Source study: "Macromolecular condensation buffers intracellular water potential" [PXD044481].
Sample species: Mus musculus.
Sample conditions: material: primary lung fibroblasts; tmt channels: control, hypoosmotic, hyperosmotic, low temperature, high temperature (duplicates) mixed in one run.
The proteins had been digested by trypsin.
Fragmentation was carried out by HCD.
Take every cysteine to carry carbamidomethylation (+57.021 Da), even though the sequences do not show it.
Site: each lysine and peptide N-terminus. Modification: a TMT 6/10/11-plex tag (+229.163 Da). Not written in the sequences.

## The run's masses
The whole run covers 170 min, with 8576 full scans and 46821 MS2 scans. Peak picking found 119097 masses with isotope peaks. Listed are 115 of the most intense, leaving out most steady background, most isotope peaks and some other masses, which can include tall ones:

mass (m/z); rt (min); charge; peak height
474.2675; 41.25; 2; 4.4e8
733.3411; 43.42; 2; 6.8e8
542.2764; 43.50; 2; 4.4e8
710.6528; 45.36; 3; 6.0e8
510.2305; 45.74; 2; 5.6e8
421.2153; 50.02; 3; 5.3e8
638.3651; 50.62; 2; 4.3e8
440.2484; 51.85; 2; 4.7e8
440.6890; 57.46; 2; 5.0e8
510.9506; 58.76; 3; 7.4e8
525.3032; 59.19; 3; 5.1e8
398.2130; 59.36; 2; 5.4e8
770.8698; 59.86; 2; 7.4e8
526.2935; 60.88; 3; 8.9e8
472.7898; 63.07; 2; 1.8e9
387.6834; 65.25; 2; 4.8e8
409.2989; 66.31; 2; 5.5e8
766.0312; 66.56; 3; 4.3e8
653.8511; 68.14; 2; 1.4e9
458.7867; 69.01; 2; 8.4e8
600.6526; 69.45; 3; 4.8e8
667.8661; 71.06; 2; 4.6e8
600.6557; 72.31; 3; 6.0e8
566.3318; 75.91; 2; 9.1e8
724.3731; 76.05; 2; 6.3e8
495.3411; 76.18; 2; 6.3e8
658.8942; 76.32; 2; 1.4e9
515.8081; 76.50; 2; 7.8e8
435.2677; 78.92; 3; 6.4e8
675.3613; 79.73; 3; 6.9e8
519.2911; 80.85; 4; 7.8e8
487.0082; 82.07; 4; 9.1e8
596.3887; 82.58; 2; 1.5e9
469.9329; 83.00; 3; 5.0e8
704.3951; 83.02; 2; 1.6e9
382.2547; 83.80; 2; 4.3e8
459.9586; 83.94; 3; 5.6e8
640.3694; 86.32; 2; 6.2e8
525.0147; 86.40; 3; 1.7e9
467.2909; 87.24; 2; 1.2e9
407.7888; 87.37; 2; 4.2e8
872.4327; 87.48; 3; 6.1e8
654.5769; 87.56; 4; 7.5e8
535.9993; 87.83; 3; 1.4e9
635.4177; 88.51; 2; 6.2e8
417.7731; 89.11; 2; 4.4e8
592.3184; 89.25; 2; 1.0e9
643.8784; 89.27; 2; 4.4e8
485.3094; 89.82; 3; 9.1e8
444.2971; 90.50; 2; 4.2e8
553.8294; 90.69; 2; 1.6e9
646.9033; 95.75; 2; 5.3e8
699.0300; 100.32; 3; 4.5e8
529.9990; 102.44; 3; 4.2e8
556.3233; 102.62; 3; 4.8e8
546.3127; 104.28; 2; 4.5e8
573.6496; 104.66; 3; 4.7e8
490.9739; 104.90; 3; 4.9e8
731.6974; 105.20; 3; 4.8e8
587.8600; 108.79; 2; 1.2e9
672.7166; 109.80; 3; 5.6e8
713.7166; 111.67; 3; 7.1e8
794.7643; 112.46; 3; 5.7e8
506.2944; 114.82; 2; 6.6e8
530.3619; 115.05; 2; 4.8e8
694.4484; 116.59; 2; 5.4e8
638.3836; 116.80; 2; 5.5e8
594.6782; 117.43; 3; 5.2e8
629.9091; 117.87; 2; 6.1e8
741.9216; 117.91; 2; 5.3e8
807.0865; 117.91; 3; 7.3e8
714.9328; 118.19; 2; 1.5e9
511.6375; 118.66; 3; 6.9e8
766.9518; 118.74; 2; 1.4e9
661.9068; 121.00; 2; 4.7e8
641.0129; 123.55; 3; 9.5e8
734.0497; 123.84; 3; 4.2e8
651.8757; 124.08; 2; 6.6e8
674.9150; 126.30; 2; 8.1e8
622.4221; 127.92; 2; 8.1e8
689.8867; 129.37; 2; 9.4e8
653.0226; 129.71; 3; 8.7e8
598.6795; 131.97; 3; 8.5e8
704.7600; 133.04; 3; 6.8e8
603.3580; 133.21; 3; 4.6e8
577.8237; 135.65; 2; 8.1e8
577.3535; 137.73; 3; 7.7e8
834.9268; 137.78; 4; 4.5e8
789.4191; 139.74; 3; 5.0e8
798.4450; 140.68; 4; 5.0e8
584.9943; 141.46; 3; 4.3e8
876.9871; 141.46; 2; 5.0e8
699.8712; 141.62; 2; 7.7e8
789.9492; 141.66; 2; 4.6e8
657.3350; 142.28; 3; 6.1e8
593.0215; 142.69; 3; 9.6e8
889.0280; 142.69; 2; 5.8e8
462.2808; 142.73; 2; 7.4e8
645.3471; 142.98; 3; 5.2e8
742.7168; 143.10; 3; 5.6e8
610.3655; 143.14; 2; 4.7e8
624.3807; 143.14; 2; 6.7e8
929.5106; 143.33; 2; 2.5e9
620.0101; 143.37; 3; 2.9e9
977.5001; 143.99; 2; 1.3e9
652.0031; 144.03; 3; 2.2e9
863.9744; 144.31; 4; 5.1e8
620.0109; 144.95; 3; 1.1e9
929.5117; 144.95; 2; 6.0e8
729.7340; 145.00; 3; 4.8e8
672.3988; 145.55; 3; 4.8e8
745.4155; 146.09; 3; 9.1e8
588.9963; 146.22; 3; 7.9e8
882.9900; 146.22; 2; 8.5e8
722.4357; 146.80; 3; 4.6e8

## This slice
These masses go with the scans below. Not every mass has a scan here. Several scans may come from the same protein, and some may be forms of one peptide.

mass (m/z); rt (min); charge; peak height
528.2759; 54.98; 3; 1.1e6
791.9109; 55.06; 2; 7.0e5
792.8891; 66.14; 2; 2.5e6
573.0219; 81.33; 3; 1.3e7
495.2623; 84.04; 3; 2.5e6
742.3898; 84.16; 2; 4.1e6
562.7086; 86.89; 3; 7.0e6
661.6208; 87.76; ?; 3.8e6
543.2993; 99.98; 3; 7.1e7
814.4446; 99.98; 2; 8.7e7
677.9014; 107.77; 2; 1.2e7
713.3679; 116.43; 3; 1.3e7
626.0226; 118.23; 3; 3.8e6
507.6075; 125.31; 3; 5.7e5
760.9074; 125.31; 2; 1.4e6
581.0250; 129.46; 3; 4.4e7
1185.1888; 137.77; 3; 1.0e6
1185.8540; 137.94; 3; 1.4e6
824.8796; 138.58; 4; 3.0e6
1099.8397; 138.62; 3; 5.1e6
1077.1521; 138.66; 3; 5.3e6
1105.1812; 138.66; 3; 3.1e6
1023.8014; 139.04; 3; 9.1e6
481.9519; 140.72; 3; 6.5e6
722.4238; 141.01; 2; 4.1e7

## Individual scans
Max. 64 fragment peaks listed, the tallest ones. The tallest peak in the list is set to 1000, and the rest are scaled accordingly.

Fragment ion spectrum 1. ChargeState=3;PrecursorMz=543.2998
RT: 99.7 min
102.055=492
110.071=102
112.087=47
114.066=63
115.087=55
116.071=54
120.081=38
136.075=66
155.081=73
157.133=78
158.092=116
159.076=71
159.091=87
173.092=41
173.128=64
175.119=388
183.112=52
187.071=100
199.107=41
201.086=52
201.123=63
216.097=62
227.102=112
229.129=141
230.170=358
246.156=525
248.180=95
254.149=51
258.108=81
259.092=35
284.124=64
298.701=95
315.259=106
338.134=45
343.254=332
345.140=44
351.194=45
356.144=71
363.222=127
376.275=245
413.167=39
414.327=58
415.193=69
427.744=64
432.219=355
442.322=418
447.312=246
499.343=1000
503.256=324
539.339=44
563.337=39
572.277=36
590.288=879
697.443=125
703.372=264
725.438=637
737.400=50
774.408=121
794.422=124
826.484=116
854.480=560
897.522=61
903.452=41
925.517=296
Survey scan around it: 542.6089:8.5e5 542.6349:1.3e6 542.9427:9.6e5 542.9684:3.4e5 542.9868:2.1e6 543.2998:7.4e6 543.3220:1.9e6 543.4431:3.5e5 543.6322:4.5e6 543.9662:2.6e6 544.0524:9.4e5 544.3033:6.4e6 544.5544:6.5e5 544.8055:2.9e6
Rank 1: LVGPEEALSAGEAR (confidence 0.99)
Protein: Multifunctional procollagen lysine hydroxylase and glycosyltransferase LH3 (Plod3, Q9R0E1)
Matched peaks: 102.055 -> imm(E), 112.087 -> imm(R-NH3), 155.081 -> internal GP, 158.092 -> y1-NH3, 159.076 -> internal SA, 173.092 -> internal EA-CO, 173.128 -> internal LS-CO, 175.119 -> y1, 183.112 -> internal LS-H2O, 187.071 -> internal GE, 199.107 -> internal PE-CO, 201.086 -> internal EA, 201.123 -> internal LS, 216.097 -> internal SAG, 227.102 -> internal PE, 229.129 -> y2-NH3, 230.170 -> intact tag, 246.156 -> y2, 254.149 -> internal VGP, 258.108 -> internal AGE, 259.092 -> internal EE, 284.124 -> internal GPE, 315.259 -> a1, 338.134 -> internal PEE-H2O, 343.254 -> b1, 345.140 -> internal SAGE, 356.144 -> internal PEE, 413.167 -> internal GPEE, 414.327 -> a2, 415.193 -> y4-NH3, 432.219 -> y4, 442.322 -> b2, 499.343 -> b3, 503.256 -> y5, 572.277 -> y6-H2O, 590.288 -> y6, 697.443 -> a5, 703.372 -> y7, 725.438 -> b5, 774.408 -> y8, 826.484 -> a6, 854.480 -> b6, 897.522 -> a7, 903.452 -> y9, 925.517 -> b7

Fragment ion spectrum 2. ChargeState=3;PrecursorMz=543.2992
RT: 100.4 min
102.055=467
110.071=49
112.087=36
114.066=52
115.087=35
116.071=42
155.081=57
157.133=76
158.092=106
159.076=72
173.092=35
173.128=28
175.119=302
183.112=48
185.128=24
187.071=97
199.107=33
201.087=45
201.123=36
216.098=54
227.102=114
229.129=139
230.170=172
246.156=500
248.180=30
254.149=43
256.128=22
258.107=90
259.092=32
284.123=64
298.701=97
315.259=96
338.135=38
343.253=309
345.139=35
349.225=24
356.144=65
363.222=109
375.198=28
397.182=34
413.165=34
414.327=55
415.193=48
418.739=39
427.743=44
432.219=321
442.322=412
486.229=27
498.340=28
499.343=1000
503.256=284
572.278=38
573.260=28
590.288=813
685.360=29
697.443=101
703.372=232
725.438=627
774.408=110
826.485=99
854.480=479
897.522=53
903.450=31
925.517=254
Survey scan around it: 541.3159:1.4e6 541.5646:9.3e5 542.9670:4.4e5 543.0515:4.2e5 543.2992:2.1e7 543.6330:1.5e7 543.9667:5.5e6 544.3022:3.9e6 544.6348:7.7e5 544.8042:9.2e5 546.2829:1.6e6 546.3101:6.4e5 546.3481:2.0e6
The same precursor as scan 1. Recurring here: that scan's y1, y2, y4, y5, y6, y7, y8 and y9.
Rank 1: LVGPEEALSAGEAR (confidence 0.99)
Protein: Multifunctional procollagen lysine hydroxylase and glycosyltransferase LH3 (Plod3, Q9R0E1)
Matched peaks: 102.055 -> imm(E), 112.087 -> imm(R-NH3), 155.081 -> internal GP, 157.133 -> internal AL-CO, 158.092 -> y1-NH3, 159.076 -> internal SA, 173.092 -> internal EA-CO, 173.128 -> internal LS-CO, 175.119 -> y1, 183.112 -> internal LS-H2O, 185.128 -> internal AL, 187.071 -> internal GE, 199.107 -> internal PE-CO, 201.087 -> internal EA, 201.123 -> internal LS, 216.098 -> internal SAG, 227.102 -> internal PE, 229.129 -> y2-NH3, 230.170 -> intact tag, 246.156 -> y2, 254.149 -> internal VGP, 258.107 -> internal AGE, 259.092 -> internal EE, 284.123 -> internal GPE, 315.259 -> a1, 338.135 -> internal PEE-H2O, 343.253 -> b1, 345.139 -> internal SAGE, 356.144 -> internal PEE, 375.198 -> y3, 413.165 -> internal GPEE, 414.327 -> a2, 415.193 -> y4-NH3, 432.219 -> y4, 442.322 -> b2, 486.229 -> y5-NH3, 499.343 -> b3, 503.256 -> y5, 572.278 -> y6-H2O, 573.260 -> y6-NH3, 590.288 -> y6, 685.360 -> y7-H2O, 697.443 -> a5, 703.372 -> y7, 725.438 -> b5, 774.408 -> y8, 826.485 -> a6, 854.480 -> b6, 897.522 -> a7, 903.450 -> y9, 925.517 -> b7

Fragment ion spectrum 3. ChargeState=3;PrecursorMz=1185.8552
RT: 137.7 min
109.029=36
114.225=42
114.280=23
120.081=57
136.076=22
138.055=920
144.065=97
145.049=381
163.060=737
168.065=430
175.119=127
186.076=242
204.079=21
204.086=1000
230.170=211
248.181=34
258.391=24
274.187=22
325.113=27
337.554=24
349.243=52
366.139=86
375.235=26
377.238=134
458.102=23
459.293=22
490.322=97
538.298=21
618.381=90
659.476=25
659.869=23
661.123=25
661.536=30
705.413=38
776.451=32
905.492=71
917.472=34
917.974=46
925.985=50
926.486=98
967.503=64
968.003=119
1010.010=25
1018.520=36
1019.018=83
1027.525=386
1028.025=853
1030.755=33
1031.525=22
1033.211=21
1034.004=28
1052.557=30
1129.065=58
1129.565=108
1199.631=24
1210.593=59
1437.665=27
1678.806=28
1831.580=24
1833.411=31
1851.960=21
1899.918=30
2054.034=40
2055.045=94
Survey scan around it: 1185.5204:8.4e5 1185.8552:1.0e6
Rank 1: FLQSAEFFN(HexNAc2Hex8)YTVR via the M+2 peak (confidence 0.90)
Protein: Multifunctional procollagen lysine hydroxylase and glycosyltransferase LH3 (Plod3, Q9R0E1)
Matched peaks: 120.081 -> imm(F), 136.076 -> imm(Y), 138.055 -> HexNAc fragment oxonium, 144.065 -> HexNAc fragment oxonium, 168.065 -> HexNAc-2H2O oxonium, 175.119 -> y1, 186.076 -> HexNAc-H2O oxonium, 204.086 -> HexNAc oxonium, 230.170 -> intact tag, 274.187 -> y2, 349.243 -> a1, 366.139 -> HexHexNAc oxonium, 375.235 -> y3, 377.238 -> b1, 490.322 -> b2, 538.298 -> y4, 618.381 -> b3, 705.413 -> b4, 776.451 -> b5, 905.492 -> b6, 925.985 -> Y0++, 926.486 -> Y0++ 13C, 1027.525 -> Y1++, 1028.025 -> Y1++ 13C, 1052.557 -> b7, 1129.065 -> Y2++, 1129.565 -> Y2++ 13C, 1199.631 -> b8, 2054.034 -> Y1, 2055.045 -> Y1 13C

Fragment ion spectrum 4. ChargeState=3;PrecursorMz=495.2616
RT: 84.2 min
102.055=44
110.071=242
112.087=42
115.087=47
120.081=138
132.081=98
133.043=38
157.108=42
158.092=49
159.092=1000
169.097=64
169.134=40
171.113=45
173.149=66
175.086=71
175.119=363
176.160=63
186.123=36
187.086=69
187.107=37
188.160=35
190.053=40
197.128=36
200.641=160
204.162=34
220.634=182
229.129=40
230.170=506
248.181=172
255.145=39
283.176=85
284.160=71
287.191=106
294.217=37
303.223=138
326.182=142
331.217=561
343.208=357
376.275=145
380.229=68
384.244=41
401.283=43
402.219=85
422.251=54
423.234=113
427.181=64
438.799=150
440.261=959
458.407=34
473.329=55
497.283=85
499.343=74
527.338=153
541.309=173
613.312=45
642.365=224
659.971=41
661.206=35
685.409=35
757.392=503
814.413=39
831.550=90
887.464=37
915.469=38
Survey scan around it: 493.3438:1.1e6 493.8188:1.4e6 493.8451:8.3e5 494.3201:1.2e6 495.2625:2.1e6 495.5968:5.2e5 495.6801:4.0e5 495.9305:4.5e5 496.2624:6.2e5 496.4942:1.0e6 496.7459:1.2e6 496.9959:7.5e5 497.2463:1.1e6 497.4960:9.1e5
Rank 1: TPVDDWTPPAR (confidence 0.99)
Protein: E3 ubiquitin/ISG15 ligase TRIM25 (Trim25, Q61510)
Matched peaks: 112.087 -> imm(R-NH3), 157.108 -> y1-H2O, 158.092 -> y1-NH3, 159.092 -> imm(W), 169.097 -> internal PA, 169.134 -> internal PV-CO, 175.119 -> y1, 197.128 -> internal PV, 220.634 -> y4++, 229.129 -> y2-NH3, 230.170 -> intact tag, 303.223 -> a1, 326.182 -> y3-NH3, 331.217 -> b1, 343.208 -> y3, 422.251 -> y4-H2O, 423.234 -> y4-NH3, 427.181 -> internal PVDD, 440.261 -> y4, 499.343 -> a3, 527.338 -> b3, 541.309 -> y5, 642.365 -> b4, 757.392 -> b5

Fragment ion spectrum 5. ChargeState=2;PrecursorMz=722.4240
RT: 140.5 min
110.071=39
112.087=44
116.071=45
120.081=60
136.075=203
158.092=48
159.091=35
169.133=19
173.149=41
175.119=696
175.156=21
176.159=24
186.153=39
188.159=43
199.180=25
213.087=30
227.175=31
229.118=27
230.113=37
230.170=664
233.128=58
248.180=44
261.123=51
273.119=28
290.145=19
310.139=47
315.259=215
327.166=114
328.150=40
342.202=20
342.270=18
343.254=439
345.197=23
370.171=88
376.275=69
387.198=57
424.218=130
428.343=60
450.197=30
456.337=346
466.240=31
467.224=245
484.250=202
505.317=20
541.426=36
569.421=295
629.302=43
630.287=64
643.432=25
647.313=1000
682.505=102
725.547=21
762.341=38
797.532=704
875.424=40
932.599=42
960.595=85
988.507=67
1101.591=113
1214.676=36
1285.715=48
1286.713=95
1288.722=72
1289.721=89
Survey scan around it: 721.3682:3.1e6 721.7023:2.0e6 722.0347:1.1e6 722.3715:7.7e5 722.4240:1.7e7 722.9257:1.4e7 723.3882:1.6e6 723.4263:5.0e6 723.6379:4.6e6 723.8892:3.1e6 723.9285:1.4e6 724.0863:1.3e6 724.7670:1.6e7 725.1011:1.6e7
Rank 1: LLLLDYPPDR (confidence 0.99)
Protein: Multifunctional procollagen lysine hydroxylase and glycosyltransferase LH3 (Plod3, Q9R0E1)
Matched peaks: 112.087 -> imm(R-NH3), 136.075 -> imm(Y), 158.092 -> y1-NH3, 175.119 -> y1, 199.180 -> internal LL-CO, 213.087 -> internal PD, 227.175 -> internal LL, 229.118 -> internal LD, 230.170 -> intact tag, 233.128 -> internal YP-CO, 261.123 -> internal YP, 273.119 -> y2-NH3, 290.145 -> y2, 310.139 -> internal PPD, 315.259 -> a1, 342.202 -> internal LLD, 343.254 -> b1, 370.171 -> y3-NH3, 387.198 -> y3, 428.343 -> a2, 456.337 -> b2, 466.240 -> y4-H2O, 467.224 -> y4-NH3, 484.250 -> y4, 541.426 -> a3, 569.421 -> b3, 629.302 -> y5-H2O, 630.287 -> y5-NH3, 647.313 -> y5, 682.505 -> b4, 762.341 -> y6, 797.532 -> b5, 875.424 -> y7, 932.599 -> a6, 960.595 -> b6, 988.507 -> y8, 1101.591 -> y9

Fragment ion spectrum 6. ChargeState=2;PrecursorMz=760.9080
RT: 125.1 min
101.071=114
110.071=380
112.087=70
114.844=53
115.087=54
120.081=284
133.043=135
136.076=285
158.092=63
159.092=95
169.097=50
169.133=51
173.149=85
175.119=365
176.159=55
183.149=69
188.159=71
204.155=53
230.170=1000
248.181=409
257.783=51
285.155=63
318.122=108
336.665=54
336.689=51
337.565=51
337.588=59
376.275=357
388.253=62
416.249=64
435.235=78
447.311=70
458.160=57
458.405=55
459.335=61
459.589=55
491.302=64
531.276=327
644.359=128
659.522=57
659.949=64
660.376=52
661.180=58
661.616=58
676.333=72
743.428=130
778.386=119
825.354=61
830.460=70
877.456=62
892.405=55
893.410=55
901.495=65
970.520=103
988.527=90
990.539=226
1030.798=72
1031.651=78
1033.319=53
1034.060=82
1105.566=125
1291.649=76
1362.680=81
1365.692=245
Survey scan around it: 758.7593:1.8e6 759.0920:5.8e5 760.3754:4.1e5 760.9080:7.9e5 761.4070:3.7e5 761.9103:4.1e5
Rank 1: WDLVSASVVCR (confidence 0.99)
Protein: Lysyl oxidase homolog 2 (Loxl2, P58022)
Matched peaks: 112.087 -> imm(R-NH3), 133.043 -> imm(C(cam)), 158.092 -> y1-NH3, 159.092 -> imm(W), 175.119 -> y1, 230.170 -> intact tag, 318.122 -> y2-NH3, 388.253 -> a1, 416.249 -> b1, 531.276 -> b2, 644.359 -> b3, 743.428 -> b4, 778.386 -> y7, 830.460 -> b5, 877.456 -> y8, 901.495 -> b6, 970.520 -> b7-H2O, 988.527 -> b7, 990.539 -> y9, 1105.566 -> y10

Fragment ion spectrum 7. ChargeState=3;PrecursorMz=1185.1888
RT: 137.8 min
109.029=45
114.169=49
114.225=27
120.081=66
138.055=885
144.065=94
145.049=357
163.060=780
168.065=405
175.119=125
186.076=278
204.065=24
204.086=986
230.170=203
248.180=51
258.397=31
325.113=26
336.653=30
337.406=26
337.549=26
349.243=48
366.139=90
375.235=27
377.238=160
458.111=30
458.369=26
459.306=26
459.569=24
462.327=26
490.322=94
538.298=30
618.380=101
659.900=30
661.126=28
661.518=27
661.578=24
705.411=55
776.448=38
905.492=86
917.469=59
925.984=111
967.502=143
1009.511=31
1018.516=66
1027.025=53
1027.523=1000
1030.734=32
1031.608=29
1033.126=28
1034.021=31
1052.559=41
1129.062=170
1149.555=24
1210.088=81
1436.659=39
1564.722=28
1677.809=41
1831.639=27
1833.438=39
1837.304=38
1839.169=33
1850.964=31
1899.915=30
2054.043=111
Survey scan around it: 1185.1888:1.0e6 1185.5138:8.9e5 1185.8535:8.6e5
Rank 1: FLQSAEFFN(HexNAc2Hex8)YTVR (confidence 0.90)
Protein: Multifunctional procollagen lysine hydroxylase and glycosyltransferase LH3 (Plod3, Q9R0E1)
Matched peaks: 120.081 -> imm(F), 138.055 -> HexNAc fragment oxonium, 144.065 -> HexNAc fragment oxonium, 168.065 -> HexNAc-2H2O oxonium, 175.119 -> y1, 186.076 -> HexNAc-H2O oxonium, 204.086 -> HexNAc oxonium, 230.170 -> intact tag, 349.243 -> a1, 366.139 -> HexHexNAc oxonium, 375.235 -> y3, 377.238 -> b1, 462.327 -> a2, 490.322 -> b2, 538.298 -> y4, 618.380 -> b3, 705.411 -> b4, 776.448 -> b5, 905.492 -> b6, 925.984 -> Y0++, 1027.523 -> Y1++, 1052.559 -> b7, 1129.062 -> Y2++, 1210.088 -> Y3++, 1850.964 -> Y0, 2054.043 -> Y1

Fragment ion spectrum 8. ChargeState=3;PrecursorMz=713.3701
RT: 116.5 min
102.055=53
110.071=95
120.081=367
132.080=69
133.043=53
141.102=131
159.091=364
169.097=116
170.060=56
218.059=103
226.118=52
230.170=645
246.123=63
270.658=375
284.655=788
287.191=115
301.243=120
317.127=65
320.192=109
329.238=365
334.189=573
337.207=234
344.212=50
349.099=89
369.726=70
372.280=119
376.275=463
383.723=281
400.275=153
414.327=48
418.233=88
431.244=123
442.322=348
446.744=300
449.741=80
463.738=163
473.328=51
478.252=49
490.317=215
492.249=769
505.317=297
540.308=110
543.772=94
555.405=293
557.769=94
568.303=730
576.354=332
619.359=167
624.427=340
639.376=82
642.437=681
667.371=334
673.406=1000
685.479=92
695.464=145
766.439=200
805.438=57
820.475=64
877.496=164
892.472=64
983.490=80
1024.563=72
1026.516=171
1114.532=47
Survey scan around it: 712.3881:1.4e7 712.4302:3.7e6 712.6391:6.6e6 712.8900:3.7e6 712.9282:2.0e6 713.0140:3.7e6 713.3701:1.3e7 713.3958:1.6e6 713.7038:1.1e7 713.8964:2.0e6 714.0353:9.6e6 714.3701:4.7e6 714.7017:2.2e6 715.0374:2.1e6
Rank 1: NSHVVCGMFGFPAEK (confidence 0.99)
Protein: Lysyl oxidase homolog 2 (Loxl2, P58022)
Matched peaks: 102.055 -> imm(E), 110.071 -> imm(H), 120.081 -> imm(F), 133.043 -> imm(C(cam)), 141.102 -> internal PA-CO, 169.097 -> internal PA, 218.059 -> internal CG, 230.170 -> intact tag, 284.655 -> b3++, 317.127 -> internal VCG, 334.189 -> b4++, 337.207 -> y4++, 344.212 -> b1, 349.099 -> internal CGM, 376.275 -> y1, 383.723 -> b5++, 431.244 -> b2, 463.738 -> b6++, 492.249 -> b7++, 505.317 -> y2, 540.308 -> a3, 557.769 -> b8++, 568.303 -> b3, 576.354 -> y3, 639.376 -> a4, 667.371 -> b4, 673.406 -> y4, 766.439 -> b5, 820.475 -> y5, 877.496 -> y6, 983.490 -> b7, 1024.563 -> y7, 1114.532 -> b8

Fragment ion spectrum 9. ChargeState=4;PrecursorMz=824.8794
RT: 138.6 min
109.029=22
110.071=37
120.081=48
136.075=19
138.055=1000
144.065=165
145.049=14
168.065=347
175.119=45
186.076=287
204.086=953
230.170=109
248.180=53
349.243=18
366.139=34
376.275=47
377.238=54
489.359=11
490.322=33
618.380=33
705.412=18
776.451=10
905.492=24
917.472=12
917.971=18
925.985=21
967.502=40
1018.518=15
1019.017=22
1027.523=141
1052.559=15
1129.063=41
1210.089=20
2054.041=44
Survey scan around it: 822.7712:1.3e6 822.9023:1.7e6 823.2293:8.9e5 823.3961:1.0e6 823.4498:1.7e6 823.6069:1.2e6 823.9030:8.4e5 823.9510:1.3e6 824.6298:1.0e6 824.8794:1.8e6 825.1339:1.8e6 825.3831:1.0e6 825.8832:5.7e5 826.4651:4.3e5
Rank 1: FLQSAEFFNYTVR plus an N-glycan near 1445 Da; its composition is open, taking the precursor as the M+1 isotope peak (confidence 0.90)
Protein: Multifunctional procollagen lysine hydroxylase and glycosyltransferase LH3 (Plod3, Q9R0E1)
Matched peaks: 120.081 -> imm(F), 136.075 -> imm(Y), 138.055 -> HexNAc fragment oxonium, 144.065 -> HexNAc fragment oxonium, 168.065 -> HexNAc-2H2O oxonium, 175.119 -> y1, 186.076 -> HexNAc-H2O oxonium, 204.086 -> HexNAc oxonium, 230.170 -> intact tag, 349.243 -> a1, 366.139 -> HexHexNAc oxonium, 377.238 -> b1, 490.322 -> b2, 618.380 -> b3, 705.412 -> b4, 776.451 -> b5, 905.492 -> b6, 925.985 -> Y0++, 1027.523 -> Y1++, 1052.559 -> b7, 1129.063 -> Y2++, 1210.089 -> Y3++, 2054.041 -> Y1

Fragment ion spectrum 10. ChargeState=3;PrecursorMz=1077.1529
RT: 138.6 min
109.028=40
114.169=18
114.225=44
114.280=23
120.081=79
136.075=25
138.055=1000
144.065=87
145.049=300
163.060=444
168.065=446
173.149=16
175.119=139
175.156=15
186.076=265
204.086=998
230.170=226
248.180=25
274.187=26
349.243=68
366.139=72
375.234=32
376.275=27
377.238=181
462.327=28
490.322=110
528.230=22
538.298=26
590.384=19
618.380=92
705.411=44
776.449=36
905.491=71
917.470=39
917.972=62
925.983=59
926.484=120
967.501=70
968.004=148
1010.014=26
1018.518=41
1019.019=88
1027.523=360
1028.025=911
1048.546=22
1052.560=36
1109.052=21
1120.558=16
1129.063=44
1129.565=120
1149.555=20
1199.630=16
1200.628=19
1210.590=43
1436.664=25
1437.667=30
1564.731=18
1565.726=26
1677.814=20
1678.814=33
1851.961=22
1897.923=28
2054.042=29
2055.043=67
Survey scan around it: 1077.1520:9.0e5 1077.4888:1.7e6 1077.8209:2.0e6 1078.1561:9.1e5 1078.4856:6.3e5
Rank 1: FLQSAEFFN(HexNAc2Hex6)YTVR (confidence 0.90)
Protein: Multifunctional procollagen lysine hydroxylase and glycosyltransferase LH3 (Plod3, Q9R0E1)
Matched peaks: 120.081 -> imm(F), 136.075 -> imm(Y), 138.055 -> HexNAc fragment oxonium, 144.065 -> HexNAc fragment oxonium, 168.065 -> HexNAc-2H2O oxonium, 175.119 -> y1, 186.076 -> HexNAc-H2O oxonium, 204.086 -> HexNAc oxonium, 230.170 -> intact tag, 274.187 -> y2, 349.243 -> a1, 366.139 -> HexHexNAc oxonium, 375.234 -> y3, 377.238 -> b1, 462.327 -> a2, 490.322 -> b2, 538.298 -> y4, 590.384 -> a3, 618.380 -> b3, 705.411 -> b4, 776.449 -> b5, 905.491 -> b6, 925.983 -> Y0++, 926.484 -> Y0++ 13C, 1027.523 -> Y1++, 1052.560 -> b7, 1129.063 -> Y2++, 1199.630 -> b8, 1200.628 -> b8 13C, 2054.042 -> Y1, 2055.043 -> Y1 13C

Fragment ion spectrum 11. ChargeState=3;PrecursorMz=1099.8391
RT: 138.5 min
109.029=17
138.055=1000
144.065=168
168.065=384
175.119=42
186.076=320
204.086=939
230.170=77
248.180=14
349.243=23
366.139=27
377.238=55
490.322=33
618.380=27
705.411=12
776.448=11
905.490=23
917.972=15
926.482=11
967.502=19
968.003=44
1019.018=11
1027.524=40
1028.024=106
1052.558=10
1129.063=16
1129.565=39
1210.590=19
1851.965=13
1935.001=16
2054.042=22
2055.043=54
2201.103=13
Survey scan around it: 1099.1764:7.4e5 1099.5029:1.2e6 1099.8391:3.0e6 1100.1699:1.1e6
Rank 1: FLQSAEFFNYTVR carrying about 1445 Da of N-glycan of unsettled composition, taking the precursor as the M+2 isotope peak (confidence 0.90)
Protein: Multifunctional procollagen lysine hydroxylase and glycosyltransferase LH3 (Plod3, Q9R0E1)
Matched peaks: 138.055 -> HexNAc fragment oxonium, 144.065 -> HexNAc fragment oxonium, 168.065 -> HexNAc-2H2O oxonium, 175.119 -> y1, 186.076 -> HexNAc-H2O oxonium, 204.086 -> HexNAc oxonium, 230.170 -> intact tag, 349.243 -> a1, 366.139 -> HexHexNAc oxonium, 377.238 -> b1, 490.322 -> b2, 618.380 -> b3, 705.411 -> b4, 776.448 -> b5, 905.490 -> b6, 1027.524 -> Y1++, 1052.558 -> b7, 1129.063 -> Y2++, 1129.565 -> Y2++ 13C, 2054.042 -> Y1

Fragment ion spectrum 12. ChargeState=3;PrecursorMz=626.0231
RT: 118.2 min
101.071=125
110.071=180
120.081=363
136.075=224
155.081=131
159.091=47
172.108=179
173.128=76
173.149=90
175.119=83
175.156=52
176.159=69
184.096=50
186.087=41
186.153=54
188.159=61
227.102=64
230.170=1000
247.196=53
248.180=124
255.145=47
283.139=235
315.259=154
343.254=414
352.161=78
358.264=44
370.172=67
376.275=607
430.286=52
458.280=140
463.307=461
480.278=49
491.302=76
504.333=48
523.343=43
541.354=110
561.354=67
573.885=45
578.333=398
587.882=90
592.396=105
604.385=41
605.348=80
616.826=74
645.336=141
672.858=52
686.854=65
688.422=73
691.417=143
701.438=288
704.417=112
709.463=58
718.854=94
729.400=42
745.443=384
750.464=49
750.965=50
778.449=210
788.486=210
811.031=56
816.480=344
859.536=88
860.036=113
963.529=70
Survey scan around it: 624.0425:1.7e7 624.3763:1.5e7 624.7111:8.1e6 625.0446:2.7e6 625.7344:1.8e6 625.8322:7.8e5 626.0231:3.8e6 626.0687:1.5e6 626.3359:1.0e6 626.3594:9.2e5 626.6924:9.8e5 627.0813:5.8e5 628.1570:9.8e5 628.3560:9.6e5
Rank 1: LPTFGAPGQSLDSK (confidence 0.99)
Protein: E3 ubiquitin/ISG15 ligase TRIM25 (Trim25, Q61510)
Matched peaks: 101.071 -> imm(Q), 120.081 -> imm(F), 155.081 -> internal PG, 186.087 -> internal GQ, 230.170 -> intact tag, 283.139 -> internal PGQ, 315.259 -> a1, 343.254 -> b1, 358.264 -> y1-H2O, 370.172 -> internal PGQS, 376.275 -> y1, 463.307 -> y2, 523.343 -> b3-H2O, 541.354 -> b3, 578.333 -> y3, 688.422 -> b4, 691.417 -> y4, 745.443 -> b5, 778.449 -> y5, 788.486 -> a6, 816.480 -> b6, 963.529 -> y7

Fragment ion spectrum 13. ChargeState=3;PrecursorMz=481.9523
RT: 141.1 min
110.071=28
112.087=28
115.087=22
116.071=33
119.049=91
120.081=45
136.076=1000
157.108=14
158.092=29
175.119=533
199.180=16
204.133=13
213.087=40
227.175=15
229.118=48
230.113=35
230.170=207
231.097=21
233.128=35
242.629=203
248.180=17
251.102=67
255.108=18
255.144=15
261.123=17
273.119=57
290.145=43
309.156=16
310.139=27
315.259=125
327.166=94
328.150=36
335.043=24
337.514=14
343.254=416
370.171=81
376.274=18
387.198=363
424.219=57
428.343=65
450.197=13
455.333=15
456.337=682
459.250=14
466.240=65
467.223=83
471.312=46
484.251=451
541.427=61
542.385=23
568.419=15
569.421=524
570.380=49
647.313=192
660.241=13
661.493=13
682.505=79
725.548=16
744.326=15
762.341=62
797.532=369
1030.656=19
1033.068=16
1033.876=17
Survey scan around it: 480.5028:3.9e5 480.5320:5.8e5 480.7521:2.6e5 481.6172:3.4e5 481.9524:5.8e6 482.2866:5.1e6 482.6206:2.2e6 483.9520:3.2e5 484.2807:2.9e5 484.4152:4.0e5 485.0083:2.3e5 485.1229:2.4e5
The same neutral mass as scan 5, in a different charge state. Shared peaks include scan 5's b4, b5, y1, y2, y3, y4, y5 and y6.
Rank 1: LLLLDYPPDR (confidence 0.99)
Protein: Multifunctional procollagen lysine hydroxylase and glycosyltransferase LH3 (Plod3, Q9R0E1)
Matched peaks: 112.087 -> imm(R-NH3), 136.076 -> imm(Y), 157.108 -> y1-H2O, 158.092 -> y1-NH3, 175.119 -> y1, 199.180 -> internal LL-CO, 213.087 -> internal PD, 227.175 -> internal LL, 229.118 -> internal LD, 230.170 -> intact tag, 233.128 -> internal YP-CO, 242.629 -> y4++, 261.123 -> internal YP, 273.119 -> y2-NH3, 290.145 -> y2, 310.139 -> internal PPD, 315.259 -> a1, 343.254 -> b1, 370.171 -> y3-NH3, 387.198 -> y3, 428.343 -> a2, 456.337 -> b2, 466.240 -> y4-H2O, 467.223 -> y4-NH3, 484.251 -> y4, 541.427 -> a3, 569.421 -> b3, 647.313 -> y5, 682.505 -> b4, 744.326 -> y6-H2O, 762.341 -> y6, 797.532 -> b5

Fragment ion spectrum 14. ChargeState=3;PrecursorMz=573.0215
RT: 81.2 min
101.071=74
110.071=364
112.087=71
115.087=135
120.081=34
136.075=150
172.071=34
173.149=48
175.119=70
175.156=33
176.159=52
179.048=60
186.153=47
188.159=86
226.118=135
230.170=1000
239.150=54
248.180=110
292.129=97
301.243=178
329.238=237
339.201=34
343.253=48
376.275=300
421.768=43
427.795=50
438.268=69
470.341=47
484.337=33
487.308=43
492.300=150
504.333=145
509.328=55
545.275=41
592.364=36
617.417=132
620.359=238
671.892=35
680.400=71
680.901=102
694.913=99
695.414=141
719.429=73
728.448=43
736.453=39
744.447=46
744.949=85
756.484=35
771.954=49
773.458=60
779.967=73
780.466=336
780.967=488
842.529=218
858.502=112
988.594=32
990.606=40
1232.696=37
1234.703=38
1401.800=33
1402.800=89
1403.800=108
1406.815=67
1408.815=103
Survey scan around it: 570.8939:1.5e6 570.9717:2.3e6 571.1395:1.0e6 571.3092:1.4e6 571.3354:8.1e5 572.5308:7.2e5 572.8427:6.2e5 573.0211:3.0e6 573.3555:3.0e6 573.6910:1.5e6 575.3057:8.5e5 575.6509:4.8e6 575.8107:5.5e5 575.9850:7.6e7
Rank 1: VYQVRPQLQK (confidence 0.99)
Protein: E3 ubiquitin/ISG15 ligase TRIM25 (Trim25, Q61510)
Matched peaks: 101.071 -> imm(Q), 112.087 -> imm(R-NH3), 136.075 -> imm(Y), 230.170 -> intact tag, 301.243 -> a1, 329.238 -> b1, 339.201 -> internal PQL, 376.275 -> y1, 421.768 -> y5++, 438.268 -> b5++, 487.308 -> y2-NH3, 492.300 -> b2, 504.333 -> y2, 592.364 -> a3, 617.417 -> y3, 620.359 -> b3, 694.913 -> y9++, 695.414 -> y9++ 13C, 719.429 -> b4, 728.448 -> y4-NH3, 842.529 -> y5, 858.502 -> b5-NH3

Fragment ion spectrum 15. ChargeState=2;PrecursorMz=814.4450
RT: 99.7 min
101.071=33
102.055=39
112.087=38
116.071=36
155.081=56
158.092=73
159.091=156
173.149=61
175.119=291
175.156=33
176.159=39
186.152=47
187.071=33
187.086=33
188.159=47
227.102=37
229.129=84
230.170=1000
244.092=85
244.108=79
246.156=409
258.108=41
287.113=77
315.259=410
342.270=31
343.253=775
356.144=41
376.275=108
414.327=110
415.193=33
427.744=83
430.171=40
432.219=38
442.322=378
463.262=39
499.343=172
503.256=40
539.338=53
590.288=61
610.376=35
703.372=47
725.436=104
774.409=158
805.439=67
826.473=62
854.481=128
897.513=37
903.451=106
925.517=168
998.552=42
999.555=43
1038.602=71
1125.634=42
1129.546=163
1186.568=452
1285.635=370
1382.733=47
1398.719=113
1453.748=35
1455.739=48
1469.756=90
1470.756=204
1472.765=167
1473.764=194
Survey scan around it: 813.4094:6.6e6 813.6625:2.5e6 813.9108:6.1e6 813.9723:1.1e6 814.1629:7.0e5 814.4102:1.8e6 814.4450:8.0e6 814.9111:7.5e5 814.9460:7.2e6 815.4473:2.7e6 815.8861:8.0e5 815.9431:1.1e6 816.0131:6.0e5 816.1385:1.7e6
The same neutral mass as scan 2, in a different charge state. Recurring here: scan 2's y1, y2, y4, y5, y6, y7, y8 and y9.
Rank 1: LVGPEEALSAGEAR (confidence 0.99)
Protein: Multifunctional procollagen lysine hydroxylase and glycosyltransferase LH3 (Plod3, Q9R0E1)
Matched peaks: 102.055 -> imm(E), 112.087 -> imm(R-NH3), 155.081 -> internal GP, 158.092 -> y1-NH3, 175.119 -> y1, 187.071 -> internal GE, 227.102 -> internal PE, 229.129 -> y2-NH3, 230.170 -> intact tag, 246.156 -> y2, 258.108 -> internal AGE, 315.259 -> a1, 343.253 -> b1, 356.144 -> internal PEE, 414.327 -> a2, 415.193 -> y4-NH3, 432.219 -> y4, 442.322 -> b2, 499.343 -> b3, 503.256 -> y5, 590.288 -> y6, 703.372 -> y7, 725.436 -> b5, 774.409 -> y8, 805.439 -> precursor-H2O++, 854.481 -> b6, 903.451 -> y9, 925.517 -> b7, 1038.602 -> b8, 1125.634 -> b9, 1129.546 -> y11, 1186.568 -> y12, 1285.635 -> y13, 1382.733 -> b12

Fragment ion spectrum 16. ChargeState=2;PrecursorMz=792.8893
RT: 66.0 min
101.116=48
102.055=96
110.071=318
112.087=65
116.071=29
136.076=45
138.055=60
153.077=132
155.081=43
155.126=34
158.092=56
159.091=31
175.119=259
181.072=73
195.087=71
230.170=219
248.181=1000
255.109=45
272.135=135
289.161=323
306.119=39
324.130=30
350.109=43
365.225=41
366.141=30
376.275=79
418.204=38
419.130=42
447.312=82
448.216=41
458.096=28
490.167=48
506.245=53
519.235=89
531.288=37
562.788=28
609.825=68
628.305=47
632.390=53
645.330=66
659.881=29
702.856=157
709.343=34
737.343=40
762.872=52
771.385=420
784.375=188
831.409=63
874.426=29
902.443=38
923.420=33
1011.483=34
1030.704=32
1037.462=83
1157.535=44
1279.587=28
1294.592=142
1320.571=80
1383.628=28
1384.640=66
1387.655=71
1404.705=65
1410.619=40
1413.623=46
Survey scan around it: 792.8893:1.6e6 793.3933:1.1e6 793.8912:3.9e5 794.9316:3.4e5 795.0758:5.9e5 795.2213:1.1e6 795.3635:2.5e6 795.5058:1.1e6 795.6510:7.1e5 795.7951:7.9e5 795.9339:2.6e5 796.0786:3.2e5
Rank 1: no confident match

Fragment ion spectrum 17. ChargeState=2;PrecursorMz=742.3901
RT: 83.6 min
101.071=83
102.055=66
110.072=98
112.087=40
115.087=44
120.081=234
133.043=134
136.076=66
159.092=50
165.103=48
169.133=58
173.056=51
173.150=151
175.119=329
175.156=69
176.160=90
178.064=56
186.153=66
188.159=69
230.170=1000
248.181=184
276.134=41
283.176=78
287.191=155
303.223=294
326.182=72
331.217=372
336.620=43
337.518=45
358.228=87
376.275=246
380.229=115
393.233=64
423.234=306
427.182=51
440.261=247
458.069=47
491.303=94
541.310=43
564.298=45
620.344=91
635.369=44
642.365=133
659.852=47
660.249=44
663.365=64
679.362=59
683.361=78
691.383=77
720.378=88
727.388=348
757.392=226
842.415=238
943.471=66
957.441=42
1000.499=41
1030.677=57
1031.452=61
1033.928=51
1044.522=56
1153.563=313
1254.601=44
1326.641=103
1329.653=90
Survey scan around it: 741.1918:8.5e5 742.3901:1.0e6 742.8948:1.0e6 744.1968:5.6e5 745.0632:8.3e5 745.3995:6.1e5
The same neutral mass as scan 4, in a different charge state. Recurring here: that scan's b1, b4, b5, y1, y4 and y5.
Rank 1: TPVDDWTPPAR (confidence 0.99)
Protein: E3 ubiquitin/ISG15 ligase TRIM25 (Trim25, Q61510)
Matched peaks: 112.087 -> imm(R-NH3), 159.092 -> imm(W), 175.119 -> y1, 230.170 -> intact tag, 303.223 -> a1, 326.182 -> y3-NH3, 331.217 -> b1, 423.234 -> y4-NH3, 427.182 -> internal PVDD, 440.261 -> y4, 541.310 -> y5, 642.365 -> b4, 727.388 -> y6, 757.392 -> b5, 842.415 -> y7, 943.471 -> b6, 957.441 -> y8, 1044.522 -> b7, 1153.563 -> y10

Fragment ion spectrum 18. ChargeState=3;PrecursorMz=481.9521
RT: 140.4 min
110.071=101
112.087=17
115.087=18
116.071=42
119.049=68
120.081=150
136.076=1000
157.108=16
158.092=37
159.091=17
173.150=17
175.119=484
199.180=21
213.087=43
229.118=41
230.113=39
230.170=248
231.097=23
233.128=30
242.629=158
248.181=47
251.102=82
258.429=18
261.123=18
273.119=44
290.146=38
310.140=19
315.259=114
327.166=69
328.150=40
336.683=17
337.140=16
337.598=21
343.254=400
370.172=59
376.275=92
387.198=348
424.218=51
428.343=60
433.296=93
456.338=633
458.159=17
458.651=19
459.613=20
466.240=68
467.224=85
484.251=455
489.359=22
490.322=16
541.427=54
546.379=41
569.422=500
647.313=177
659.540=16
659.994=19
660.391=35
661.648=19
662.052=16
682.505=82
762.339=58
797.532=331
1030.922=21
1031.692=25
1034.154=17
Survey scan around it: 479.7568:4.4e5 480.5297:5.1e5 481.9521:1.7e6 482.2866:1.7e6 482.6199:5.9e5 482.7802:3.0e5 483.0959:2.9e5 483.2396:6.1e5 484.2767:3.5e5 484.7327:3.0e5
Same precursor as scan 13. The peaks in common include scan 13's b5, y1, y2, y3, y4, y4++, y5 and y6.
Rank 1: LLLLDYPPDR (confidence 0.99)
Protein: Multifunctional procollagen lysine hydroxylase and glycosyltransferase LH3 (Plod3, Q9R0E1)
Matched peaks: 112.087 -> imm(R-NH3), 136.076 -> imm(Y), 157.108 -> y1-H2O, 158.092 -> y1-NH3, 175.119 -> y1, 213.087 -> internal PD, 229.118 -> internal LD, 230.170 -> intact tag, 233.128 -> internal YP-CO, 242.629 -> y4++, 261.123 -> internal YP, 273.119 -> y2-NH3, 290.146 -> y2, 310.140 -> internal PPD, 315.259 -> a1, 343.254 -> b1, 370.172 -> y3-NH3, 387.198 -> y3, 428.343 -> a2, 456.338 -> b2, 466.240 -> y4-H2O, 467.224 -> y4-NH3, 484.251 -> y4, 541.427 -> a3, 569.422 -> b3, 647.313 -> y5, 682.505 -> b4, 762.339 -> y6, 797.532 -> b5

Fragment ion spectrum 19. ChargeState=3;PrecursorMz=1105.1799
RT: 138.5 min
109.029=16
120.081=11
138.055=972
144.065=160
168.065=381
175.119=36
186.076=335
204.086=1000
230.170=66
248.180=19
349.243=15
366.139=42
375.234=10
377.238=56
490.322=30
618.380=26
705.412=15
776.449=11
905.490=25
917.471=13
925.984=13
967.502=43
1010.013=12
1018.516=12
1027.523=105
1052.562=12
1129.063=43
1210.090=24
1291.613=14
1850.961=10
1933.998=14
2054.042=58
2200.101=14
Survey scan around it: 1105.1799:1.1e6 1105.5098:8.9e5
Rank 1: FLQSAEFFNYTVR with an N-glycan of about 1461 Da, composition not settled, taking the precursor as the M+2 isotope peak (confidence 0.90)
Protein: Multifunctional procollagen lysine hydroxylase and glycosyltransferase LH3 (Plod3, Q9R0E1)
Matched peaks: 120.081 -> imm(F), 138.055 -> HexNAc fragment oxonium, 144.065 -> HexNAc fragment oxonium, 168.065 -> HexNAc-2H2O oxonium, 175.119 -> y1, 186.076 -> HexNAc-H2O oxonium, 204.086 -> HexNAc oxonium, 230.170 -> intact tag, 349.243 -> a1, 366.139 -> HexHexNAc oxonium, 375.234 -> y3, 377.238 -> b1, 490.322 -> b2, 618.380 -> b3, 705.412 -> b4, 776.449 -> b5, 905.490 -> b6, 925.984 -> Y0++, 1027.523 -> Y1++, 1052.562 -> b7, 1129.063 -> Y2++, 1210.090 -> Y3++, 1850.961 -> Y0, 2054.042 -> Y1

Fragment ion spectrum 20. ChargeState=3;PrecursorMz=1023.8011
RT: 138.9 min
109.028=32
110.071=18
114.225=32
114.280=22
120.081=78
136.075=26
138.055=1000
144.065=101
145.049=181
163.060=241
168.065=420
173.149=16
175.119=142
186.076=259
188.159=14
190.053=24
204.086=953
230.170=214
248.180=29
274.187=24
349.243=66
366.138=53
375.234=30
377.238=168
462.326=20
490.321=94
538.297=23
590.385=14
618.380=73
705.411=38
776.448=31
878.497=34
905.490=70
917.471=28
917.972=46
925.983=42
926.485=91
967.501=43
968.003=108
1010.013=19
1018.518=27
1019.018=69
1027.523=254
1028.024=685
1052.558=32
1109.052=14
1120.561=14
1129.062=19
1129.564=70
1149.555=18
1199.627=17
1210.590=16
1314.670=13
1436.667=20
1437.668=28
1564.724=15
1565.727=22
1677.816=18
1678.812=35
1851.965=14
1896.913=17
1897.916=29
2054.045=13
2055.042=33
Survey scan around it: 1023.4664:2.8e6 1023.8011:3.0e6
Rank 1: FLQSAEFFN(HexNAc2Hex5)YTVR via the M+2 peak (confidence 0.90)
Protein: Multifunctional procollagen lysine hydroxylase and glycosyltransferase LH3 (Plod3, Q9R0E1)
Matched peaks: 120.081 -> imm(F), 136.075 -> imm(Y), 138.055 -> HexNAc fragment oxonium, 144.065 -> HexNAc fragment oxonium, 168.065 -> HexNAc-2H2O oxonium, 175.119 -> y1, 186.076 -> HexNAc-H2O oxonium, 204.086 -> HexNAc oxonium, 230.170 -> intact tag, 274.187 -> y2, 349.243 -> a1, 366.138 -> HexHexNAc oxonium, 375.234 -> y3, 377.238 -> b1, 462.326 -> a2, 490.321 -> b2, 538.297 -> y4, 590.385 -> a3, 618.380 -> b3, 705.411 -> b4, 776.448 -> b5, 905.490 -> b6, 925.983 -> Y0++, 926.485 -> Y0++ 13C, 1027.523 -> Y1++, 1028.024 -> Y1++ 13C, 1052.558 -> b7, 1129.062 -> Y2++, 1129.564 -> Y2++ 13C, 1199.627 -> b8, 2054.045 -> Y1, 2055.042 -> Y1 13C

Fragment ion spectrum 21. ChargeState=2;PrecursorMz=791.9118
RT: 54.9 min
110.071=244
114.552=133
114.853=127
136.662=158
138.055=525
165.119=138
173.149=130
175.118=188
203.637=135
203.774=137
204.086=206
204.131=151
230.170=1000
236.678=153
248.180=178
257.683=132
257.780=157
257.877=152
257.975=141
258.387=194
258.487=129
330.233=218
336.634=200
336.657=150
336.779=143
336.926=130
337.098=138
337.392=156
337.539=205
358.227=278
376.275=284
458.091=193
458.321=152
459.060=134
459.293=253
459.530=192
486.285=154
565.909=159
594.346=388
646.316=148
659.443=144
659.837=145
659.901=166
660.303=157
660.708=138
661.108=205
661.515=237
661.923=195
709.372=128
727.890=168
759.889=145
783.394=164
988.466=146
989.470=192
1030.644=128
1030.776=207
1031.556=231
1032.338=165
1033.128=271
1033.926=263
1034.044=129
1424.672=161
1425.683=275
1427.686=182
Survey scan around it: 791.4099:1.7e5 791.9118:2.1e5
Rank 1: QQCVQDSMK via the M+1 peak (confidence 0.80); else anything else (confidence 0.20)
Protein: E3 ubiquitin/ISG15 ligase TRIM25 (Trim25, Q61510), if the peptide is right
Matched peaks: 230.170 -> intact tag, 330.233 -> a1, 358.227 -> b1, 376.275 -> y1, 486.285 -> b2, 594.346 -> y3, 646.316 -> b3, 709.372 -> y4, 988.466 -> b6, 989.470 -> b6 13C

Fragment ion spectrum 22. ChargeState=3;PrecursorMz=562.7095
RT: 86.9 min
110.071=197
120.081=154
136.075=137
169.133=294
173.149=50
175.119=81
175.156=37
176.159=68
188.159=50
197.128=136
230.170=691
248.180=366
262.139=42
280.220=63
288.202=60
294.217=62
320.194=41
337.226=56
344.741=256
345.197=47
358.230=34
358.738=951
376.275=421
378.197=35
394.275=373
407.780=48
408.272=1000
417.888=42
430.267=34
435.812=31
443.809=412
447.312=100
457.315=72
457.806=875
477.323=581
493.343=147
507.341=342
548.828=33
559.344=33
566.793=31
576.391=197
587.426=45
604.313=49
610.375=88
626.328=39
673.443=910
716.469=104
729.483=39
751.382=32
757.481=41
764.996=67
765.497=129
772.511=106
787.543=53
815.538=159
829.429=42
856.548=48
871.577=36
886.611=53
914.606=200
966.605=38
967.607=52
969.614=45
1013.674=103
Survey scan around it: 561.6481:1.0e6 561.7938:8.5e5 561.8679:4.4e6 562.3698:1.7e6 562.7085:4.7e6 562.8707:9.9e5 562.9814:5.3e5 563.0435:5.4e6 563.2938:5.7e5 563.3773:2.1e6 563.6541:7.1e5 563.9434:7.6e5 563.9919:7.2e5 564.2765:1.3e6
Rank 1: KEVVVPVTK (confidence 0.99)
Protein: Echinoderm microtubule-associated protein-like 1 (Eml1, Q05BC3)
Matched peaks: 169.133 -> internal VP-CO, 197.128 -> internal VP, 230.170 -> intact tag, 294.217 -> b1++, 337.226 -> y4++, 358.738 -> b2++, 376.275 -> y1, 408.272 -> b3++, 457.806 -> b4++, 477.323 -> y2, 507.341 -> b5++, 576.391 -> y3, 587.426 -> b1, 673.443 -> y4, 716.469 -> b2, 772.511 -> y5, 787.543 -> a3, 815.538 -> b3, 871.577 -> y6, 886.611 -> a4, 914.606 -> b4, 1013.674 -> b5

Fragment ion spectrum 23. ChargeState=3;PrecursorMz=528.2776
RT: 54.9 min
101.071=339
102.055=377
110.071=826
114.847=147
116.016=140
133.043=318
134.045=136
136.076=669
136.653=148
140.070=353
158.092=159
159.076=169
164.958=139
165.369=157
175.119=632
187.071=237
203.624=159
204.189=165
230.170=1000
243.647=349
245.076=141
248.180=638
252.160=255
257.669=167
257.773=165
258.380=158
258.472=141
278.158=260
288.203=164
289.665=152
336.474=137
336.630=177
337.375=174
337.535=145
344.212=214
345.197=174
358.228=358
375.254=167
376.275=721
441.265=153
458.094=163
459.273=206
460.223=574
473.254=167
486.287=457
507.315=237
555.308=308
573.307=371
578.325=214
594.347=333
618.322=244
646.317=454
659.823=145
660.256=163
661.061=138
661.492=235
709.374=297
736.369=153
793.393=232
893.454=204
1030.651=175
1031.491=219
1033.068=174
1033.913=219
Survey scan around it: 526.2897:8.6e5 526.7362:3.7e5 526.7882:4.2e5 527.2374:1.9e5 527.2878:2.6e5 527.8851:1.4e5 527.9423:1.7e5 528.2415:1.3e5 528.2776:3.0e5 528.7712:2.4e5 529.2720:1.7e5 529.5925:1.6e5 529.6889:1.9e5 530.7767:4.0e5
Rank 1: QQCVQDSMK via the M+1 peak (confidence 0.99)
Protein: E3 ubiquitin/ISG15 ligase TRIM25 (Trim25, Q61510)
Matched peaks: 101.071 -> imm(Q), 133.043 -> imm(C(cam)), 230.170 -> intact tag, 358.228 -> b1, 376.275 -> y1, 486.287 -> b2, 507.315 -> y2, 594.347 -> y3, 618.322 -> a3, 646.317 -> b3, 709.374 -> y4

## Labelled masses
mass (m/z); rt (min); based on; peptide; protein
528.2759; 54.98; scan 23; QQCVQDSMK via the M+1 peak; Trim25
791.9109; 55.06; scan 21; QQCVQDSMK via the M+1 peak (uncertain); Trim25, if the peptide is right
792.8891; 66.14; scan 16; unknown; -
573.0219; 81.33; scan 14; VYQVRPQLQK; Trim25
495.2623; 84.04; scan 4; TPVDDWTPPAR; Trim25
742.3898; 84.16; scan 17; TPVDDWTPPAR; Trim25
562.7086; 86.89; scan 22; KEVVVPVTK; Eml1
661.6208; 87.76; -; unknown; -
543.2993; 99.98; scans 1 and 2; LVGPEEALSAGEAR; Plod3
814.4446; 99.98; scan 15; LVGPEEALSAGEAR; Plod3
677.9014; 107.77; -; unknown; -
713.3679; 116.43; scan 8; NSHVVCGMFGFPAEK; Loxl2
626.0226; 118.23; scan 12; LPTFGAPGQSLDSK; Trim25
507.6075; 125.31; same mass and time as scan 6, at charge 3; WDLVSASVVCR; Loxl2
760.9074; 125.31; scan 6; WDLVSASVVCR; Loxl2
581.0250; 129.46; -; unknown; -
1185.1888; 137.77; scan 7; FLQSAEFFN(HexNAc2Hex8)YTVR; Plod3
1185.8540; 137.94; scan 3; FLQSAEFFN(HexNAc2Hex8)YTVR via the M+2 peak; Plod3
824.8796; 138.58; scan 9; FLQSAEFFNYTVR plus an N-glycan near 1445 Da; its composition is open, taking the precursor as the M+1 isotope peak; Plod3
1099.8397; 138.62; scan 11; FLQSAEFFNYTVR with an N-glycan of about 1445 Da, composition not settled, taking the precursor as the M+2 isotope peak; Plod3
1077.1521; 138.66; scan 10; FLQSAEFFN(HexNAc2Hex6)YTVR; Plod3
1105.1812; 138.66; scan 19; FLQSAEFFNYTVR with an N-glycan of about 1461 Da, composition not settled, taking the precursor as the M+2 isotope peak; Plod3
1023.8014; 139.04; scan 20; FLQSAEFFN(HexNAc2Hex5)YTVR via the M+2 peak; Plod3
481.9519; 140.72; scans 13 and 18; LLLLDYPPDR; Plod3
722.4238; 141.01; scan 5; LLLLDYPPDR; Plod3

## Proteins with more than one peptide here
- Scans 1, 2, 3, 5, 7, 9, 10, 11, 13, 15, 18, 19 and 20: 3 peptides of Multifunctional procollagen lysine hydroxylase and glycosyltransferase LH3 (Plod3, Q9R0E1). These scans cover residues 58-70, 321-330 and 362-375 of its 741 residues.
- Scans 4, 12, 14, 17 and 23: 4 peptides of E3 ubiquitin/ISG15 ligase TRIM25 (Trim25, Q61510). These scans cover residues 56-65, 84-94, 226-234 and 408-421 of its 634 residues. Scan 21 may belong here too.
- Scans 6 and 8: 2 peptides of Lysyl oxidase homolog 2 (Loxl2, P58022). These scans cover residues 229-243 and 358-368 of its 776 residues.